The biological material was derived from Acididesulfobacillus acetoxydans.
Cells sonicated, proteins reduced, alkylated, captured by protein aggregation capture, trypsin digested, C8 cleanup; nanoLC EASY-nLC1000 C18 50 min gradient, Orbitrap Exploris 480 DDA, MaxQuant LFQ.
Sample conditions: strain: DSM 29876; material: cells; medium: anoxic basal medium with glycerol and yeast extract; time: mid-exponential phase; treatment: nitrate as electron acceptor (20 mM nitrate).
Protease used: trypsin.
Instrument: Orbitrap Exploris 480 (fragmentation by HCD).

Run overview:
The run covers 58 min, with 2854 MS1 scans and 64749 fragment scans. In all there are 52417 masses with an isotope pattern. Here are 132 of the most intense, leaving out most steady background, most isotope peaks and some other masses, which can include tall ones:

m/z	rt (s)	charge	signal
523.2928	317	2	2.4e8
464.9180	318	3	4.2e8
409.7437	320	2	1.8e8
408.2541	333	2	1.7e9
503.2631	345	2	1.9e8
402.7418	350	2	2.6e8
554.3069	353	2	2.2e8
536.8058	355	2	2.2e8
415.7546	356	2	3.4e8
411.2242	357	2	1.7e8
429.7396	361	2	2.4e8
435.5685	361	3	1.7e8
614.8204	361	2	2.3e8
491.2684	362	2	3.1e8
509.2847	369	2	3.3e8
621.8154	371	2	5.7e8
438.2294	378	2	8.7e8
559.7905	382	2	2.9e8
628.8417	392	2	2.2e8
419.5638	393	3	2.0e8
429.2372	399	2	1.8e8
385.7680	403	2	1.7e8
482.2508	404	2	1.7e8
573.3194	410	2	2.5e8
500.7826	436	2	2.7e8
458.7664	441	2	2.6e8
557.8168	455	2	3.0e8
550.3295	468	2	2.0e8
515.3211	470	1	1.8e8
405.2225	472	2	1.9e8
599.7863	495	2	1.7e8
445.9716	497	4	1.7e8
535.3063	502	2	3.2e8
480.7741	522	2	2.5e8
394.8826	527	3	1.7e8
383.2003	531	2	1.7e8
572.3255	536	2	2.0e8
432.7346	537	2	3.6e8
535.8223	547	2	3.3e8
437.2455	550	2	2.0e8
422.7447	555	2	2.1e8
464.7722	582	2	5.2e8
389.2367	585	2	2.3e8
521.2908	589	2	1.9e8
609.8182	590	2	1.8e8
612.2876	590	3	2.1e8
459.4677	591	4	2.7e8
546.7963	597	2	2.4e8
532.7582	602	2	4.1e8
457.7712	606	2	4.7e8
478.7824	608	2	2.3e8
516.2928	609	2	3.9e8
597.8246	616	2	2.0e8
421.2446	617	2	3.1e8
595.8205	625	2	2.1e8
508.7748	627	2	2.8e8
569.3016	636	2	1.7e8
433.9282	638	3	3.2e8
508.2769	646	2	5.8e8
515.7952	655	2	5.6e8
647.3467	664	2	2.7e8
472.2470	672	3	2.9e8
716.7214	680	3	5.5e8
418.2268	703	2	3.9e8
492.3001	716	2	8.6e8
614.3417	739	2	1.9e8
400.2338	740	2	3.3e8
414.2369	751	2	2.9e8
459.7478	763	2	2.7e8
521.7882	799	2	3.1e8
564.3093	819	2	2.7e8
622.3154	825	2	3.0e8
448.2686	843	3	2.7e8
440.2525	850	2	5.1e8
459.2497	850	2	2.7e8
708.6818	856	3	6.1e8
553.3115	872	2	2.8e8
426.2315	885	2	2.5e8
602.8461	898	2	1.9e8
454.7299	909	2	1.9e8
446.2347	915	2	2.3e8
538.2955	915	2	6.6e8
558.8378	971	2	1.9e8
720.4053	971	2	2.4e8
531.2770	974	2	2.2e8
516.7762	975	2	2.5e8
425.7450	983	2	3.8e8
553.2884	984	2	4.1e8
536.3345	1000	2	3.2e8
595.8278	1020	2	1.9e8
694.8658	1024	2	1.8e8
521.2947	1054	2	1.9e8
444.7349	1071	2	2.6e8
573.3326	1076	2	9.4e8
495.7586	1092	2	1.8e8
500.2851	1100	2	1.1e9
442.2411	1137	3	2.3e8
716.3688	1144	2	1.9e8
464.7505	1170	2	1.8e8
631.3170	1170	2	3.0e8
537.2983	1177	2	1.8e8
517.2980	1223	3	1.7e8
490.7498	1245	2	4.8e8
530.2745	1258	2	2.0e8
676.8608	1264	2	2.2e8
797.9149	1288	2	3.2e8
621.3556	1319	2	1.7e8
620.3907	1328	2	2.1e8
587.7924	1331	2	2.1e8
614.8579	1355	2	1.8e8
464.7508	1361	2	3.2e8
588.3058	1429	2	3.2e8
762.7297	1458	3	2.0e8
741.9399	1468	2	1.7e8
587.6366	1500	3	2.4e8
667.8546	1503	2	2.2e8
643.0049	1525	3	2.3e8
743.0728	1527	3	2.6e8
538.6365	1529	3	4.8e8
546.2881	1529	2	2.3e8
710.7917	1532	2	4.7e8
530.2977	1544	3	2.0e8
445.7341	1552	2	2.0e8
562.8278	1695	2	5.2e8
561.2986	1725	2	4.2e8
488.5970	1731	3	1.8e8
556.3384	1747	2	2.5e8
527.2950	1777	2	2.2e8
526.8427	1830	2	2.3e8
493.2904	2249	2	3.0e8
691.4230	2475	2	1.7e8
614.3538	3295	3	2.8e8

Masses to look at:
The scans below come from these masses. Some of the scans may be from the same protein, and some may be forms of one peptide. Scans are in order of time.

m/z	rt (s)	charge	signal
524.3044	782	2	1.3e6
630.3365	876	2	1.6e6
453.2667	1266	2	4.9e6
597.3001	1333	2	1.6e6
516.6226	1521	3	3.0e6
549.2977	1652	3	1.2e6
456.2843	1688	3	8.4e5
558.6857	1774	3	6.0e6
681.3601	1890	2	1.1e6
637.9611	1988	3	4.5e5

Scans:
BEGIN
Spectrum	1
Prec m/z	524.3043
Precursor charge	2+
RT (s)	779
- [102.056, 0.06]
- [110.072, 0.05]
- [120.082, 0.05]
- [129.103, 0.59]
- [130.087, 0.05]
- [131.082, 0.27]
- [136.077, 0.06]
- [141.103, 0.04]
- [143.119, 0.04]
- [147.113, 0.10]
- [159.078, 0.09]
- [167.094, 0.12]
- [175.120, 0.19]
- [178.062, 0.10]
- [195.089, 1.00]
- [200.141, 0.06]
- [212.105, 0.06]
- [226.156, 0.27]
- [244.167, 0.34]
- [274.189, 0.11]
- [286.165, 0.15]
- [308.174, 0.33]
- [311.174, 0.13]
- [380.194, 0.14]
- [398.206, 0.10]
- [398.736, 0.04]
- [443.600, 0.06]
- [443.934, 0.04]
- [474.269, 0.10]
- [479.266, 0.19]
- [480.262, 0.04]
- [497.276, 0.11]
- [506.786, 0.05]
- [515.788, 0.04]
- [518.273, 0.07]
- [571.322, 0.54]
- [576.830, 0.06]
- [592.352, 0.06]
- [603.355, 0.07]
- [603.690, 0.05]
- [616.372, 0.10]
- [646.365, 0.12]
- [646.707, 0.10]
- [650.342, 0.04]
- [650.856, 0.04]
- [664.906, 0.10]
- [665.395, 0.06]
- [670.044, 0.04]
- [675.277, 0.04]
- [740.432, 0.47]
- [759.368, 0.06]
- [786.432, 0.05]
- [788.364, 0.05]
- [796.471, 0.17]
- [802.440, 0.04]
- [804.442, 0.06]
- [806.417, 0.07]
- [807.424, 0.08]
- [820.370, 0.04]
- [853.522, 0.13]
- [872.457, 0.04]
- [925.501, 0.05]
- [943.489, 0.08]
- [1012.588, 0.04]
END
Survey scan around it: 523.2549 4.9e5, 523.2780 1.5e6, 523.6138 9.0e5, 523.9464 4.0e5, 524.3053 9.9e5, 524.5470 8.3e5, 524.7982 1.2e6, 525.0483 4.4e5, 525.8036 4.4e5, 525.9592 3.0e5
Top candidate: GHIPNVSVPK - fairly confident, 90%
From: Alcohol dehydrogenase (DEACI_2918, A0A8S0VXU3)
Identified fragments: 110.07 (imm. H) | 129.10 (y1-H2O) | 130.09 (y1-NH3) | 147.11 (y1) | 167.09 (a2) | 195.09 (b2) | 226.16 (y2-H2O) | 244.17 (y2) | 308.17 (b3) | 311.17 (PNV internal) | 398.21 (PNVS internal) | 497.28 (PNVSV internal) | 515.79 (precursor-NH3 2+) | 740.43 (y7) | 786.43 (b8-H2O) | 804.44 (b8) | 853.52 (y8)
Probably co-isolated: SAEVRESIAKVEPKPAEVR, 4+, precursor 524.55. Ions: 159.08 (b2) | 175.12 (y1) | 274.19 (y2) | 474.27 (y4) | 571.32 (y5) | 759.37 (b7) | 796.47 (y7) | 872.46 (b8) | 943.49 (b9)

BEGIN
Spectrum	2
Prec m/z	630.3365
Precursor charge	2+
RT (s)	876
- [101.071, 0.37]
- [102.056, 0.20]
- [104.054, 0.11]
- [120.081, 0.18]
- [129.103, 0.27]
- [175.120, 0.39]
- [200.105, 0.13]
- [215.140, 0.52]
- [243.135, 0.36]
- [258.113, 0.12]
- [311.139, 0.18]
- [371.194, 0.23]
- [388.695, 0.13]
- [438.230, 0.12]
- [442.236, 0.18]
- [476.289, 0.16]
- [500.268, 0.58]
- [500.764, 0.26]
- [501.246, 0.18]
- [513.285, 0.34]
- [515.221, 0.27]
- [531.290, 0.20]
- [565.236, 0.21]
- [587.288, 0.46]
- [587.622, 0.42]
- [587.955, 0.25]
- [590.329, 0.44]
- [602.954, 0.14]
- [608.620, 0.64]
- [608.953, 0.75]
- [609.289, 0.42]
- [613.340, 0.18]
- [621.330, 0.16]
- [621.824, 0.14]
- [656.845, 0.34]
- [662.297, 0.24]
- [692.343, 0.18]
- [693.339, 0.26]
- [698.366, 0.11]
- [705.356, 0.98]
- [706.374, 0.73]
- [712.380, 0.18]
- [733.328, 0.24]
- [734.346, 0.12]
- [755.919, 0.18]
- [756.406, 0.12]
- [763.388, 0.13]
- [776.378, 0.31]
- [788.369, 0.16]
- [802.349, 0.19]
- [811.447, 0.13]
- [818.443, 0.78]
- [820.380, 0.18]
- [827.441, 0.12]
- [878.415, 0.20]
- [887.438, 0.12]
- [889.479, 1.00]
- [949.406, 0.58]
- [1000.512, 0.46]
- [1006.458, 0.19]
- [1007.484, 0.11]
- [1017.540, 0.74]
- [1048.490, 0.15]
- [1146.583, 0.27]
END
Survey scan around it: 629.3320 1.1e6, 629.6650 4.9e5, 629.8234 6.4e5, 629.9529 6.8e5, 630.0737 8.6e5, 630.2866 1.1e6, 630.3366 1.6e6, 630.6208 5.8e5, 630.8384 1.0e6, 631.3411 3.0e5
Top candidate: IEQALDNSTLR - confident, 99%
From: Lactate utilization protein B (DEACI_1652, A0A8S0W7P8)
Identified fragments: 101.07 (imm. Q) | 102.06 (imm. E) | 175.12 (y1) | 215.14 (a2) | 243.14 (b2) | 371.19 (b3) | 442.24 (b4) | 476.29 (y4) | 500.27 (y9-H2O 2+) | 500.76 (y9-NH3 2+) | 590.33 (y5) | 621.33 (precursor-H2O 2+) | 621.82 (precursor-NH3 2+) | 705.36 (y6) | 818.44 (y7) | 889.48 (y8) | 1000.51 (y9-NH3) | 1017.54 (y9) | 1146.58 (y10)
Probably co-isolated: RQDDFASEVM(+15.99)KEM(+15.99)NR, 3+, precursor 629.95. Ions: 515.22 (b4) | 662.30 (b5) | 693.34 (y5) | 733.33 (b6) | 949.41 (b8)

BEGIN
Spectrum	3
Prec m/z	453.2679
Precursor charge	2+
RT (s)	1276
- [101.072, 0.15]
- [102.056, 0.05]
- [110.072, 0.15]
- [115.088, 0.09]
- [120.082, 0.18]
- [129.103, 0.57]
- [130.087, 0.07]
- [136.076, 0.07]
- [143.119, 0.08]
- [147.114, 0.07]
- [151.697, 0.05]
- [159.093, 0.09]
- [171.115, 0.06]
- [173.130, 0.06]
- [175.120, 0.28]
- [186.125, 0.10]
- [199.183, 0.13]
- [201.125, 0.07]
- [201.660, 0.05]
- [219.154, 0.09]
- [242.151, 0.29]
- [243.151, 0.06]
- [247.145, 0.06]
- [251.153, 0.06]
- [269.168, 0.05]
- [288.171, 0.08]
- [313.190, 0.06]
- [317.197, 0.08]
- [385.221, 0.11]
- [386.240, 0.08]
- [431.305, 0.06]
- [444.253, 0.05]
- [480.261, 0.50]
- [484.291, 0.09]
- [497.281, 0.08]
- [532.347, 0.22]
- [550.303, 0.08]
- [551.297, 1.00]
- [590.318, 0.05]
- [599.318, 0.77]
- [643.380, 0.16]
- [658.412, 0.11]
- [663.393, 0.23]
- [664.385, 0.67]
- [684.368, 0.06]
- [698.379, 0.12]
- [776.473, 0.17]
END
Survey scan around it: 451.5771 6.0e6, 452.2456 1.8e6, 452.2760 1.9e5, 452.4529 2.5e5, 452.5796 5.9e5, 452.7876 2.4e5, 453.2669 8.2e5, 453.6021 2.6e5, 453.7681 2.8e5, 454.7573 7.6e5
Top candidate: AGLLAYAAR - confident, 99%
From: Molybdopterin-binding domain of aldehyde dehydrogenase (DEACI_0280, A0A8S0W5A8)
Identified fragments: 101.07 (a2) | 136.08 (imm. Y) | 175.12 (y1) | 242.15 (b3) | 317.20 (y3) | 480.26 (y4) | 551.30 (y5) | 664.39 (y6)
Probably co-isolated: RIDVDVQTGKVK, 3+, precursor 453.27. Ions: 147.11 (y1) | 385.22 (b3) | 484.29 (b4) | 532.35 (y5) | 599.32 (b5)

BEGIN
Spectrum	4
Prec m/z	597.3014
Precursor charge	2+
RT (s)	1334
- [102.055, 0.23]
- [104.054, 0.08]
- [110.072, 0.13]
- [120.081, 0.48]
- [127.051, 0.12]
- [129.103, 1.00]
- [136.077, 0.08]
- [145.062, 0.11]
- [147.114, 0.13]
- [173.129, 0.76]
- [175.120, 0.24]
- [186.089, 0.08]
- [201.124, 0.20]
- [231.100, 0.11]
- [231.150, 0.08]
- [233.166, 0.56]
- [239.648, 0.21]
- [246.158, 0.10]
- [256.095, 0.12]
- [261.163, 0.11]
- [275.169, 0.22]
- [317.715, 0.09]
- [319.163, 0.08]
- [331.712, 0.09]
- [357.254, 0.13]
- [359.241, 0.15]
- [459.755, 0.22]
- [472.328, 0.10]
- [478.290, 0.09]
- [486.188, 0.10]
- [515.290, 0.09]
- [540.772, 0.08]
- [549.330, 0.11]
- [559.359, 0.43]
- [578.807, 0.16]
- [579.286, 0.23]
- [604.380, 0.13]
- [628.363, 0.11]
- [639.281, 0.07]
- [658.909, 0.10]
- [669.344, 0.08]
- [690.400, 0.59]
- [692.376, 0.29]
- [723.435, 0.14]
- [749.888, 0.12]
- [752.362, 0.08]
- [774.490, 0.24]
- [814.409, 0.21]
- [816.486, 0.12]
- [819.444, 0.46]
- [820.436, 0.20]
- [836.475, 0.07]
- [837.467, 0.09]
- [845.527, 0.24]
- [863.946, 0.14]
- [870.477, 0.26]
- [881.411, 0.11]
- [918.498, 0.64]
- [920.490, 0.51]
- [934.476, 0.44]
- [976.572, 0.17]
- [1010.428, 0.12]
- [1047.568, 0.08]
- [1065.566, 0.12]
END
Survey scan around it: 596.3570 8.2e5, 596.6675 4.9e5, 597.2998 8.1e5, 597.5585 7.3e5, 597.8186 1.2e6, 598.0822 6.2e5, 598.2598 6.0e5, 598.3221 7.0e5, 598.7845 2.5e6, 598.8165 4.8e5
Top candidate: GSETEMSLLAR - confident, 99%
From: FHA domain-containing protein (DEACI_0834, A0A8S0Y025)
Identified fragments: 102.06 (imm. E) | 104.05 (imm. M) | 127.05 (b2-H2O) | 145.06 (b2) | 175.12 (y1) | 246.16 (y2) | 256.10 (b3-H2O) | 359.24 (y3) | 472.33 (y4) | 486.19 (b5-H2O) | 559.36 (y5) | 690.40 (y6) | 819.44 (y7) | 920.49 (y8)
Probably co-isolated: SLGSANPHNM(+15.99)VNATMAGLTSLKR, 4+, precursor 597.31. Ions: 201.12 (b2) | 604.38 (y5) | 774.49 (y7) | 845.53 (y8) | 976.57 (y9)

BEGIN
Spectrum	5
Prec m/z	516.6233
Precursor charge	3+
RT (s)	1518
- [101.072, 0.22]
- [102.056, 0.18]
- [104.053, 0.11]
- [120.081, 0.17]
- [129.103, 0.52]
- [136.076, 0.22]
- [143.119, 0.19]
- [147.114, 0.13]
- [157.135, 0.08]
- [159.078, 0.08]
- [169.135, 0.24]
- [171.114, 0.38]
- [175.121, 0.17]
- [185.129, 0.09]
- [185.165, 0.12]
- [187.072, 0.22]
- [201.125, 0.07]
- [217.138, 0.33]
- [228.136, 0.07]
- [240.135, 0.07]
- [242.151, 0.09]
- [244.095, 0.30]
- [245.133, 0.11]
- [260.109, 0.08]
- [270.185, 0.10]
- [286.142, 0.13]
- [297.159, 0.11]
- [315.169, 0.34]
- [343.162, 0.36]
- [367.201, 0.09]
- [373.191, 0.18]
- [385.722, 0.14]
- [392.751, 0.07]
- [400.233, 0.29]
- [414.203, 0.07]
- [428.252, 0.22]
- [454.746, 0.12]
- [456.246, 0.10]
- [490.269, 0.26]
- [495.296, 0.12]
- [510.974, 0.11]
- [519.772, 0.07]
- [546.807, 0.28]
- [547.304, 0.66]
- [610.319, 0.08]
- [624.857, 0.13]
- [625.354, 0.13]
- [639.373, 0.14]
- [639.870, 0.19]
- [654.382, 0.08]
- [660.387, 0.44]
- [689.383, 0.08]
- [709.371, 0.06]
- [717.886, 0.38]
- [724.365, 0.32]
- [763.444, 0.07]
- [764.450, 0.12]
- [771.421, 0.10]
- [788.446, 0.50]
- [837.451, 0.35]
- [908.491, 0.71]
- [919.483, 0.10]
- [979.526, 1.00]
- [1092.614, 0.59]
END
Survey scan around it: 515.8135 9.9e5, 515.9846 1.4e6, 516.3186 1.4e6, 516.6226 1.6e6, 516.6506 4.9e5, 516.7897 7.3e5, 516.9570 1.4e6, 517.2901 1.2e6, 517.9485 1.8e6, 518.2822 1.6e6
Top candidate: IGEGVIAALNDKGYK - confident, 99%
From: Lactate utilization protein B (DEACI_1652, A0A8S0W7P8)
Identified fragments: 102.06 (imm. E) | 129.10 (y1-H2O) | 136.08 (imm. Y) | 143.12 (a2) | 147.11 (y1) | 157.14 (IA-CO internal) | 159.08 (GE-CO internal) | 171.11 (b2) | 185.13 (IA internal) | 187.07 (GE internal) | 228.14 (LN internal) | 244.10 (GEG internal) | 270.19 (GVI internal) | 286.14 (EGV internal) | 343.16 (LND internal) | 367.20 (y3) | 414.20 (ALND internal) | 428.25 (a5) | 454.75 (y8 2+) | 456.25 (b5) | 490.27 (y9 2+) | 495.30 (y4) | 546.81 (y10 2+) | 610.32 (y5) | 624.86 (y12 2+) | 625.35 (y12 2+ M+1) | 689.38 (y13 2+) | 709.37 (y14-NH3 2+) | 717.89 (y14 2+) | 724.37 (y6) | 837.45 (y7) | 908.49 (y8) | 979.53 (y9) | 1092.61 (y10)
Probably co-isolated: LMQIFPQR, 2+, precursor 516.79. Ions: 175.12 (y1) | 245.13 (b2) | 373.19 (b3) | 400.23 (y3) | 547.30 (y4) | 660.39 (y5) | 788.45 (y6) | 919.48 (y7)

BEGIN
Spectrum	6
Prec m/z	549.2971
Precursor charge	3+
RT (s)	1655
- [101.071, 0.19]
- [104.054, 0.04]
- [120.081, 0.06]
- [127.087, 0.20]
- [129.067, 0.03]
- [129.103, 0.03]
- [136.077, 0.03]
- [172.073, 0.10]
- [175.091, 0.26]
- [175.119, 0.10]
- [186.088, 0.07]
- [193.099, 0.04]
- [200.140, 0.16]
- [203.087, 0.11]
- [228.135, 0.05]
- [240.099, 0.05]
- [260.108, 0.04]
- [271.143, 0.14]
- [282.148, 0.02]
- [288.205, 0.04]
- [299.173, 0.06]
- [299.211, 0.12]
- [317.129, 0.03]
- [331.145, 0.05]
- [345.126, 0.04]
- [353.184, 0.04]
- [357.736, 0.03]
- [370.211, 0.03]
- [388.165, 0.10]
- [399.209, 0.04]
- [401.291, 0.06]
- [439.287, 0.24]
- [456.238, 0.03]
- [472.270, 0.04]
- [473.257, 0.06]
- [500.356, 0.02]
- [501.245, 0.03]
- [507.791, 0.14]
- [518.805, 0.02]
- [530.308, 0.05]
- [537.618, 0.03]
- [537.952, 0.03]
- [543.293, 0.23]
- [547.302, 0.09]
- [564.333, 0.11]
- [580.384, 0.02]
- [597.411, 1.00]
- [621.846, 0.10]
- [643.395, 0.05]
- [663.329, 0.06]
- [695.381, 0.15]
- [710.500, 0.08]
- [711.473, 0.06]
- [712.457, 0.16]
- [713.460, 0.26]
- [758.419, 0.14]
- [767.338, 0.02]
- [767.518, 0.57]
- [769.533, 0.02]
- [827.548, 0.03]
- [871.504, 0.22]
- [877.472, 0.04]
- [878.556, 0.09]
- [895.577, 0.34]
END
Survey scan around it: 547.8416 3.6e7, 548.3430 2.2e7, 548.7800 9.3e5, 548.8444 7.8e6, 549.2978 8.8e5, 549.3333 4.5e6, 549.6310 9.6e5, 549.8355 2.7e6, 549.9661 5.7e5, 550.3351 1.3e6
Top candidate: QQFDIALEELRQR - confident, 99%
From: Phosphate-specific transport system accessory protein PhoU (DEACI_2456, A0A8S0XXJ1)
Identified fragments: 101.07 (a1) | 120.08 (imm. F) | 175.12 (y1) | 240.10 (b2-NH3) | 472.27 (y7 2+) | 507.79 (y8 2+) | 543.29 (precursor-H2O 3+) | 564.33 (y9 2+) | 621.85 (y10 2+) | 695.38 (y11 2+)
Probably co-isolated: AMQGLPVIIR, 2+, precursor 549.33. Ions: 203.09 (b2) | 288.21 (y2) | 331.15 (b3) | 388.17 (b4) | 401.29 (y3) | 500.36 (y4) | 597.41 (y5) | 710.50 (y6) | 767.52 (y7) | 895.58 (y8)

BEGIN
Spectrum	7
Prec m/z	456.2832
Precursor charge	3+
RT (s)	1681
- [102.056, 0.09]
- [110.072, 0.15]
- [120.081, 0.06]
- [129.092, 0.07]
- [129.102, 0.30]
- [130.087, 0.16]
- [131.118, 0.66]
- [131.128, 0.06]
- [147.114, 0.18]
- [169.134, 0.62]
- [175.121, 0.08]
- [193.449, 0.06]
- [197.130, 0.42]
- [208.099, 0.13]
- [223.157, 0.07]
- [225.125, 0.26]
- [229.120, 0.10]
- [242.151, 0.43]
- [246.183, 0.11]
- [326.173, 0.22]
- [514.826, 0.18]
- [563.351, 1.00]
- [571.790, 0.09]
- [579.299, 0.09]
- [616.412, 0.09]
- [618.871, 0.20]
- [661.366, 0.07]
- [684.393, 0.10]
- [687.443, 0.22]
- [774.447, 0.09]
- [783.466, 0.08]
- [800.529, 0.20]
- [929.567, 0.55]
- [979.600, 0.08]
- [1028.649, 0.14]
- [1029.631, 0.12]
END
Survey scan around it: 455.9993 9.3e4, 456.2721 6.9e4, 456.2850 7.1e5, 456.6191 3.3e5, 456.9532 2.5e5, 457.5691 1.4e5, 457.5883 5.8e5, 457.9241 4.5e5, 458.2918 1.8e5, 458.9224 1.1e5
Top candidate: LQPVEIAKELVK - confident, 99%
From: FHA domain-containing protein (DEACI_0834, A0A8S0Y025)
Identified fragments: 102.06 (imm. E) | 129.10 (y1-H2O) | 130.09 (y1-NH3) | 147.11 (y1) | 169.13 (PV-CO internal) | 197.13 (PV internal) | 225.13 (b2-NH3) | 229.12 (VE internal) | 242.15 (b2) | 246.18 (y2) | 326.17 (PVE internal) | 514.83 (y9 2+) | 563.35 (y10 2+) | 616.41 (y5) | 618.87 (y11-NH3 2+) | 687.44 (y6) | 800.53 (y7) | 929.57 (y8) | 1028.65 (y9)

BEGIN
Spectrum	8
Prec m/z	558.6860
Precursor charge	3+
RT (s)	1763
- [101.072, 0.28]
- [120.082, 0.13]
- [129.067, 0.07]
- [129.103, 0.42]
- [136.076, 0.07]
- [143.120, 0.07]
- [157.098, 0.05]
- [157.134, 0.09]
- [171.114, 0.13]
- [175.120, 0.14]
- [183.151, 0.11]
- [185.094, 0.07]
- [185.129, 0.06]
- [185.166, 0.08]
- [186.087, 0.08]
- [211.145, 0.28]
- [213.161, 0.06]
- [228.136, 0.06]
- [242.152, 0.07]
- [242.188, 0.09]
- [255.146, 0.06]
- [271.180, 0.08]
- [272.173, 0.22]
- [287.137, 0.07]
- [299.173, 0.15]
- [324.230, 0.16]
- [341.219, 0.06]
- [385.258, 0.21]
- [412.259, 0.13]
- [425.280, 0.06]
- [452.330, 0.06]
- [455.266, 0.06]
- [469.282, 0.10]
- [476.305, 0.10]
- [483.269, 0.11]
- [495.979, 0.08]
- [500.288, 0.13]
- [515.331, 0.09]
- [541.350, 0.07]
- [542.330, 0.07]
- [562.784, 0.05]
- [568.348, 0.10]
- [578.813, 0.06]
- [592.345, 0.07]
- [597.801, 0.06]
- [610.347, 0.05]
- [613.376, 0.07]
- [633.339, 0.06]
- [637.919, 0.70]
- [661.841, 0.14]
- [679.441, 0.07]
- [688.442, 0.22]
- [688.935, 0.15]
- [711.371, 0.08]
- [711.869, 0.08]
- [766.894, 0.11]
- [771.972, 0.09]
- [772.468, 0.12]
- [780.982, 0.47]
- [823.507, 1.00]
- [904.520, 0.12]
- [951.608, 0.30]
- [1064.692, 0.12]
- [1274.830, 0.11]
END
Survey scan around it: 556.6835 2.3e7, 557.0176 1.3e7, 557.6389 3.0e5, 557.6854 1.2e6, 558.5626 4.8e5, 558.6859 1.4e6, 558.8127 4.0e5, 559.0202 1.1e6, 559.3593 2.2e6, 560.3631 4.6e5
Top candidate: IGQTPLIKPLIDIPR - confident, 99%
From: Phosphate-specific transport system accessory protein PhoU (DEACI_2456, A0A8S0XXJ1)
Identified fragments: 101.07 (imm. Q) | 143.12 (a2) | 171.11 (b2) | 175.12 (y1) | 183.15 (PL-CO internal) | 186.09 (GQ internal) | 211.15 (PL internal) | 242.19 (IK internal) | 255.15 (y2-NH3) | 271.18 (a3) | 272.17 (y2) | 287.14 (GQT internal) | 299.17 (b3) | 324.23 (PLI internal) | 385.26 (y3) | 412.26 (y7 2+) | 425.28 (TPLI internal) | 476.31 (y8 2+) | 500.29 (y4) | 592.35 (b6-H2O) | 613.38 (y5) | 637.92 (y11 2+) | 679.44 (y12-H2O 2+) | 688.44 (y12 2+) | 771.97 (y14-H2O 2+) | 772.47 (y14-NH3 2+) | 780.98 (y14 2+) | 823.51 (y7) | 951.61 (y8) | 1064.69 (y9) | 1274.83 (y11)

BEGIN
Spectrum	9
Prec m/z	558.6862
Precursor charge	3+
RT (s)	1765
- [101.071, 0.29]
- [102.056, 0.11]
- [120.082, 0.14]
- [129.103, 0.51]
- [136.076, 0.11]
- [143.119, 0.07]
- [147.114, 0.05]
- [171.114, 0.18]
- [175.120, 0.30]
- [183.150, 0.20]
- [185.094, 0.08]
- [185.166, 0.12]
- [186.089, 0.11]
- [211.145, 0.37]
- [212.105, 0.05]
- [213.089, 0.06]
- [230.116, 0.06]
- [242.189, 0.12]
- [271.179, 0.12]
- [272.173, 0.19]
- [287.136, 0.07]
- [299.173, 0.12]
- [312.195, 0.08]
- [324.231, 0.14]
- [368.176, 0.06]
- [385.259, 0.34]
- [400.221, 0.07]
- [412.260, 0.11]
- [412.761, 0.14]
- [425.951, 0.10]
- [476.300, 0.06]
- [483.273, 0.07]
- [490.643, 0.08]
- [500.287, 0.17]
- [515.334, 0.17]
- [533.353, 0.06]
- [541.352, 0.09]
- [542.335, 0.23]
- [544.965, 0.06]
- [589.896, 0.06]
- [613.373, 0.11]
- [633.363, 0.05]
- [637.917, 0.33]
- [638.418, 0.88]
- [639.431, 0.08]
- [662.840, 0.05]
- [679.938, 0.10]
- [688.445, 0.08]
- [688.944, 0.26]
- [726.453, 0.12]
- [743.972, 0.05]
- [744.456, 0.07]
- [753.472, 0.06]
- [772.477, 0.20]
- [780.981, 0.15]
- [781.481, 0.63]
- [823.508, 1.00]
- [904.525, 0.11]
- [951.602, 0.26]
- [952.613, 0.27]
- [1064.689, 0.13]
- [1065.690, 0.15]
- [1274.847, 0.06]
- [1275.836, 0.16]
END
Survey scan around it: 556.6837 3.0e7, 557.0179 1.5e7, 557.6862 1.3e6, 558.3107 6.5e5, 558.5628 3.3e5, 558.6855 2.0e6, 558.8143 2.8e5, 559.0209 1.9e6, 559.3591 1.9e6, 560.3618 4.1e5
The same precursor as scan 8 and at about the same time. The peaks in common include scan 8's y7, y7 2+, y8, y8 2+, y9, y11 2+, y12 2+ and y14 2+.
Top candidate: IGQTPLIKPLIDIPR - confident, 99%
From: Phosphate-specific transport system accessory protein PhoU (DEACI_2456, A0A8S0XXJ1)
Identified fragments: 101.07 (imm. Q) | 143.12 (a2) | 171.11 (b2) | 175.12 (y1) | 271.18 (a3) | 272.17 (y2) | 287.14 (GQT internal) | 299.17 (b3) | 312.20 (TPL internal) | 324.23 (PLI internal) | 385.26 (y3) | 400.22 (b4) | 412.26 (y7 2+) | 476.30 (y8 2+) | 500.29 (y4) | 613.37 (y5) | 637.92 (y11 2+) | 679.94 (y12-NH3 2+) | 688.45 (y12 2+) | 726.45 (y6) | 772.48 (y14-NH3 2+) | 780.98 (y14 2+) | 823.51 (y7) | 951.60 (y8) | 952.61 (y8 M+1) | 1064.69 (y9) | 1065.69 (y9 M+1)

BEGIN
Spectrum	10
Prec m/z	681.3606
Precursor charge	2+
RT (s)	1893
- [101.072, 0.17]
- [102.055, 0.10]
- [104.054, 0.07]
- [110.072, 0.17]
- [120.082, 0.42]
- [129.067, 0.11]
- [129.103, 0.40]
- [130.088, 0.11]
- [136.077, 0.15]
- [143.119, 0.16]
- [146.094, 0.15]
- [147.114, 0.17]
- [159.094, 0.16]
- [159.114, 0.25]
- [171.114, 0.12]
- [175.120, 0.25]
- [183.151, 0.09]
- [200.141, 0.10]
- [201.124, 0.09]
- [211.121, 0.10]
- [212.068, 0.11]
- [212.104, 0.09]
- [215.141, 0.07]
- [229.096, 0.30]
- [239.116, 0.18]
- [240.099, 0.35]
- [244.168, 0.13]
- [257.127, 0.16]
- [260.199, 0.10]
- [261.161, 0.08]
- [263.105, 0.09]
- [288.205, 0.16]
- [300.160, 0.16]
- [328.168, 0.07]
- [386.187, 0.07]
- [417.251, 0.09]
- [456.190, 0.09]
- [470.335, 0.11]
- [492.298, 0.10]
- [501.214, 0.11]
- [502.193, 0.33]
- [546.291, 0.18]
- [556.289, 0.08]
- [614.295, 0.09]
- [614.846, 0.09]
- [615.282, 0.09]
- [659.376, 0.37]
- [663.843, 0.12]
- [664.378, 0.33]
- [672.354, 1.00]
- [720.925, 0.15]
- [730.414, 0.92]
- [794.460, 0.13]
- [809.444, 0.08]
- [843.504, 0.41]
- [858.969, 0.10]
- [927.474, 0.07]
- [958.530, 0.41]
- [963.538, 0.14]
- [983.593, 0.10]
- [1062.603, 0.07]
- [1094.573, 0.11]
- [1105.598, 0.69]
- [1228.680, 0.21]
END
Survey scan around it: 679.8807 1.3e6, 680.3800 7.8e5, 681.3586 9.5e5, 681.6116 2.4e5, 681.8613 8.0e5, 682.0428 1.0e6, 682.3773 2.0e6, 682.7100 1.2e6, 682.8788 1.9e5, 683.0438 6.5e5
Top candidate: QQFDIALEELR - confident, 99%
From: Phosphate-specific transport system accessory protein PhoU (DEACI_2456, A0A8S0XXJ1)
Identified fragments: 101.07 (a1) | 102.06 (imm. E) | 120.08 (imm. F) | 175.12 (y1) | 239.12 (b2-H2O) | 240.10 (b2-NH3) | 257.13 (b2) | 263.11 (FD internal) | 288.21 (y2) | 300.16 (DIA internal) | 386.19 (b3-H2O) | 417.25 (y3) | 501.21 (b4-H2O) | 502.19 (b4-NH3) | 546.29 (y4) | 614.30 (b5-H2O) | 615.28 (b5-NH3) | 659.38 (y5) | 672.35 (precursor-H2O 2+) | 730.41 (y6) | 843.50 (y7) | 927.47 (b8-H2O) | 958.53 (y8) | 1105.60 (y9)

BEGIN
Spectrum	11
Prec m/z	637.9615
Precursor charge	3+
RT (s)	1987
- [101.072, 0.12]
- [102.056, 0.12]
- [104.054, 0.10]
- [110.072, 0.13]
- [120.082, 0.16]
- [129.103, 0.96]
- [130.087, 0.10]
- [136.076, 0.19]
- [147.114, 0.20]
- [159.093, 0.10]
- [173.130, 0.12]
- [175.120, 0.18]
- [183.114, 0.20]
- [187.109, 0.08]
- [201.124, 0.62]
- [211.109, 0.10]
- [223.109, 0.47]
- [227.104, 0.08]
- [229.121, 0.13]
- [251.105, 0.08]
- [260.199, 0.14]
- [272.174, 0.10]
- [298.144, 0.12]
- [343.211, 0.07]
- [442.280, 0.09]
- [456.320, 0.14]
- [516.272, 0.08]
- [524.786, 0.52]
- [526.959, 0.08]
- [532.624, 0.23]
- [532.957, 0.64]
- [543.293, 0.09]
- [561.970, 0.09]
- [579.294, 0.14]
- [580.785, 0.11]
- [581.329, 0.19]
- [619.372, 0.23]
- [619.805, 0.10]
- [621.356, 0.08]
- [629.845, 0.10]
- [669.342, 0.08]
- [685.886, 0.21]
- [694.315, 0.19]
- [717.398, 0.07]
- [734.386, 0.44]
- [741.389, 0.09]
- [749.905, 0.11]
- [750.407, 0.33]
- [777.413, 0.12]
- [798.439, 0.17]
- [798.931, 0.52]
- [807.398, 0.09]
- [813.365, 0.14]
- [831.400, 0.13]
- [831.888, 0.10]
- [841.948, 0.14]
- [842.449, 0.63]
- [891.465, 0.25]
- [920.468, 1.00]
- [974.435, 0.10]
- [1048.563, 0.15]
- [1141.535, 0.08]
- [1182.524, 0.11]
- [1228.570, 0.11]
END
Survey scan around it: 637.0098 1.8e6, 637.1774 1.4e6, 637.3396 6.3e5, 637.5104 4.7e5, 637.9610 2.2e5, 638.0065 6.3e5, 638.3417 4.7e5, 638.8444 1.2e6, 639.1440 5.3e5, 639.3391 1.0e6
Top candidate: SYAASHLDEMLDQFER - fairly confident, 90%
From: Lactate utilization protein B (DEACI_1652, A0A8S0W7P8)
Identified fragments: 101.07 (imm. Q) | 102.06 (imm. E) | 104.05 (imm. M) | 110.07 (imm. H) | 120.08 (imm. F) | 136.08 (imm. Y) | 175.12 (y1) | 223.11 (a2) | 251.11 (b2) | 579.29 (y4) | 694.32 (y5) | 807.40 (y6) | 831.40 (y14 2+) | 974.44 (b9) | 1182.52 (y9)

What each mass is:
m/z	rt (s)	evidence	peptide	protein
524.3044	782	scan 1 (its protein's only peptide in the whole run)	GHIPNVSVPK	Alcohol dehydrogenase (A0A8S0VXU3) (rests on one peptide)
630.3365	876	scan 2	IEQALDNSTLR	Lactate utilization protein B (A0A8S0W7P8)
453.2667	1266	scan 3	AGLLAYAAR	Molybdopterin-binding domain of aldehyde dehydrogenase (A0A8S0W5A8)
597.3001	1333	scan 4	GSETEMSLLAR	FHA domain-containing protein (A0A8S0Y025)
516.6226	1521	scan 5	IGEGVIAALNDKGYK	Lactate utilization protein B (A0A8S0W7P8)
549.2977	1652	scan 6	QQFDIALEELRQR	Phosphate-specific transport system accessory protein PhoU (A0A8S0XXJ1)
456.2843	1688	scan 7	LQPVEIAKELVK	FHA domain-containing protein (A0A8S0Y025)
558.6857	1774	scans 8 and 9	IGQTPLIKPLIDIPR	Phosphate-specific transport system accessory protein PhoU (A0A8S0XXJ1)
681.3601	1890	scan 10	QQFDIALEELR	Phosphate-specific transport system accessory protein PhoU (A0A8S0XXJ1)
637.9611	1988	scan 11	SYAASHLDEMLDQFER	Lactate utilization protein B (A0A8S0W7P8)

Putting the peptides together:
- Scans 2, 5 and 11: 3 peptides of Lactate utilization protein B (DEACI_1652, A0A8S0W7P8). These scans cover residues 10-20, 55-70 and 489-503 of its 722 residues.
- Scans 4 and 7: 2 peptides of FHA domain-containing protein (DEACI_0834, A0A8S0Y025). These scans cover residues 2-12 and 32-43 of its 265 residues.
- Scans 6, 8, 9 and 10: 3 peptides of Phosphate-specific transport system accessory protein PhoU (DEACI_2456, A0A8S0XXJ1). These scans cover residues 5-17 and 109-123 of its 219 residues.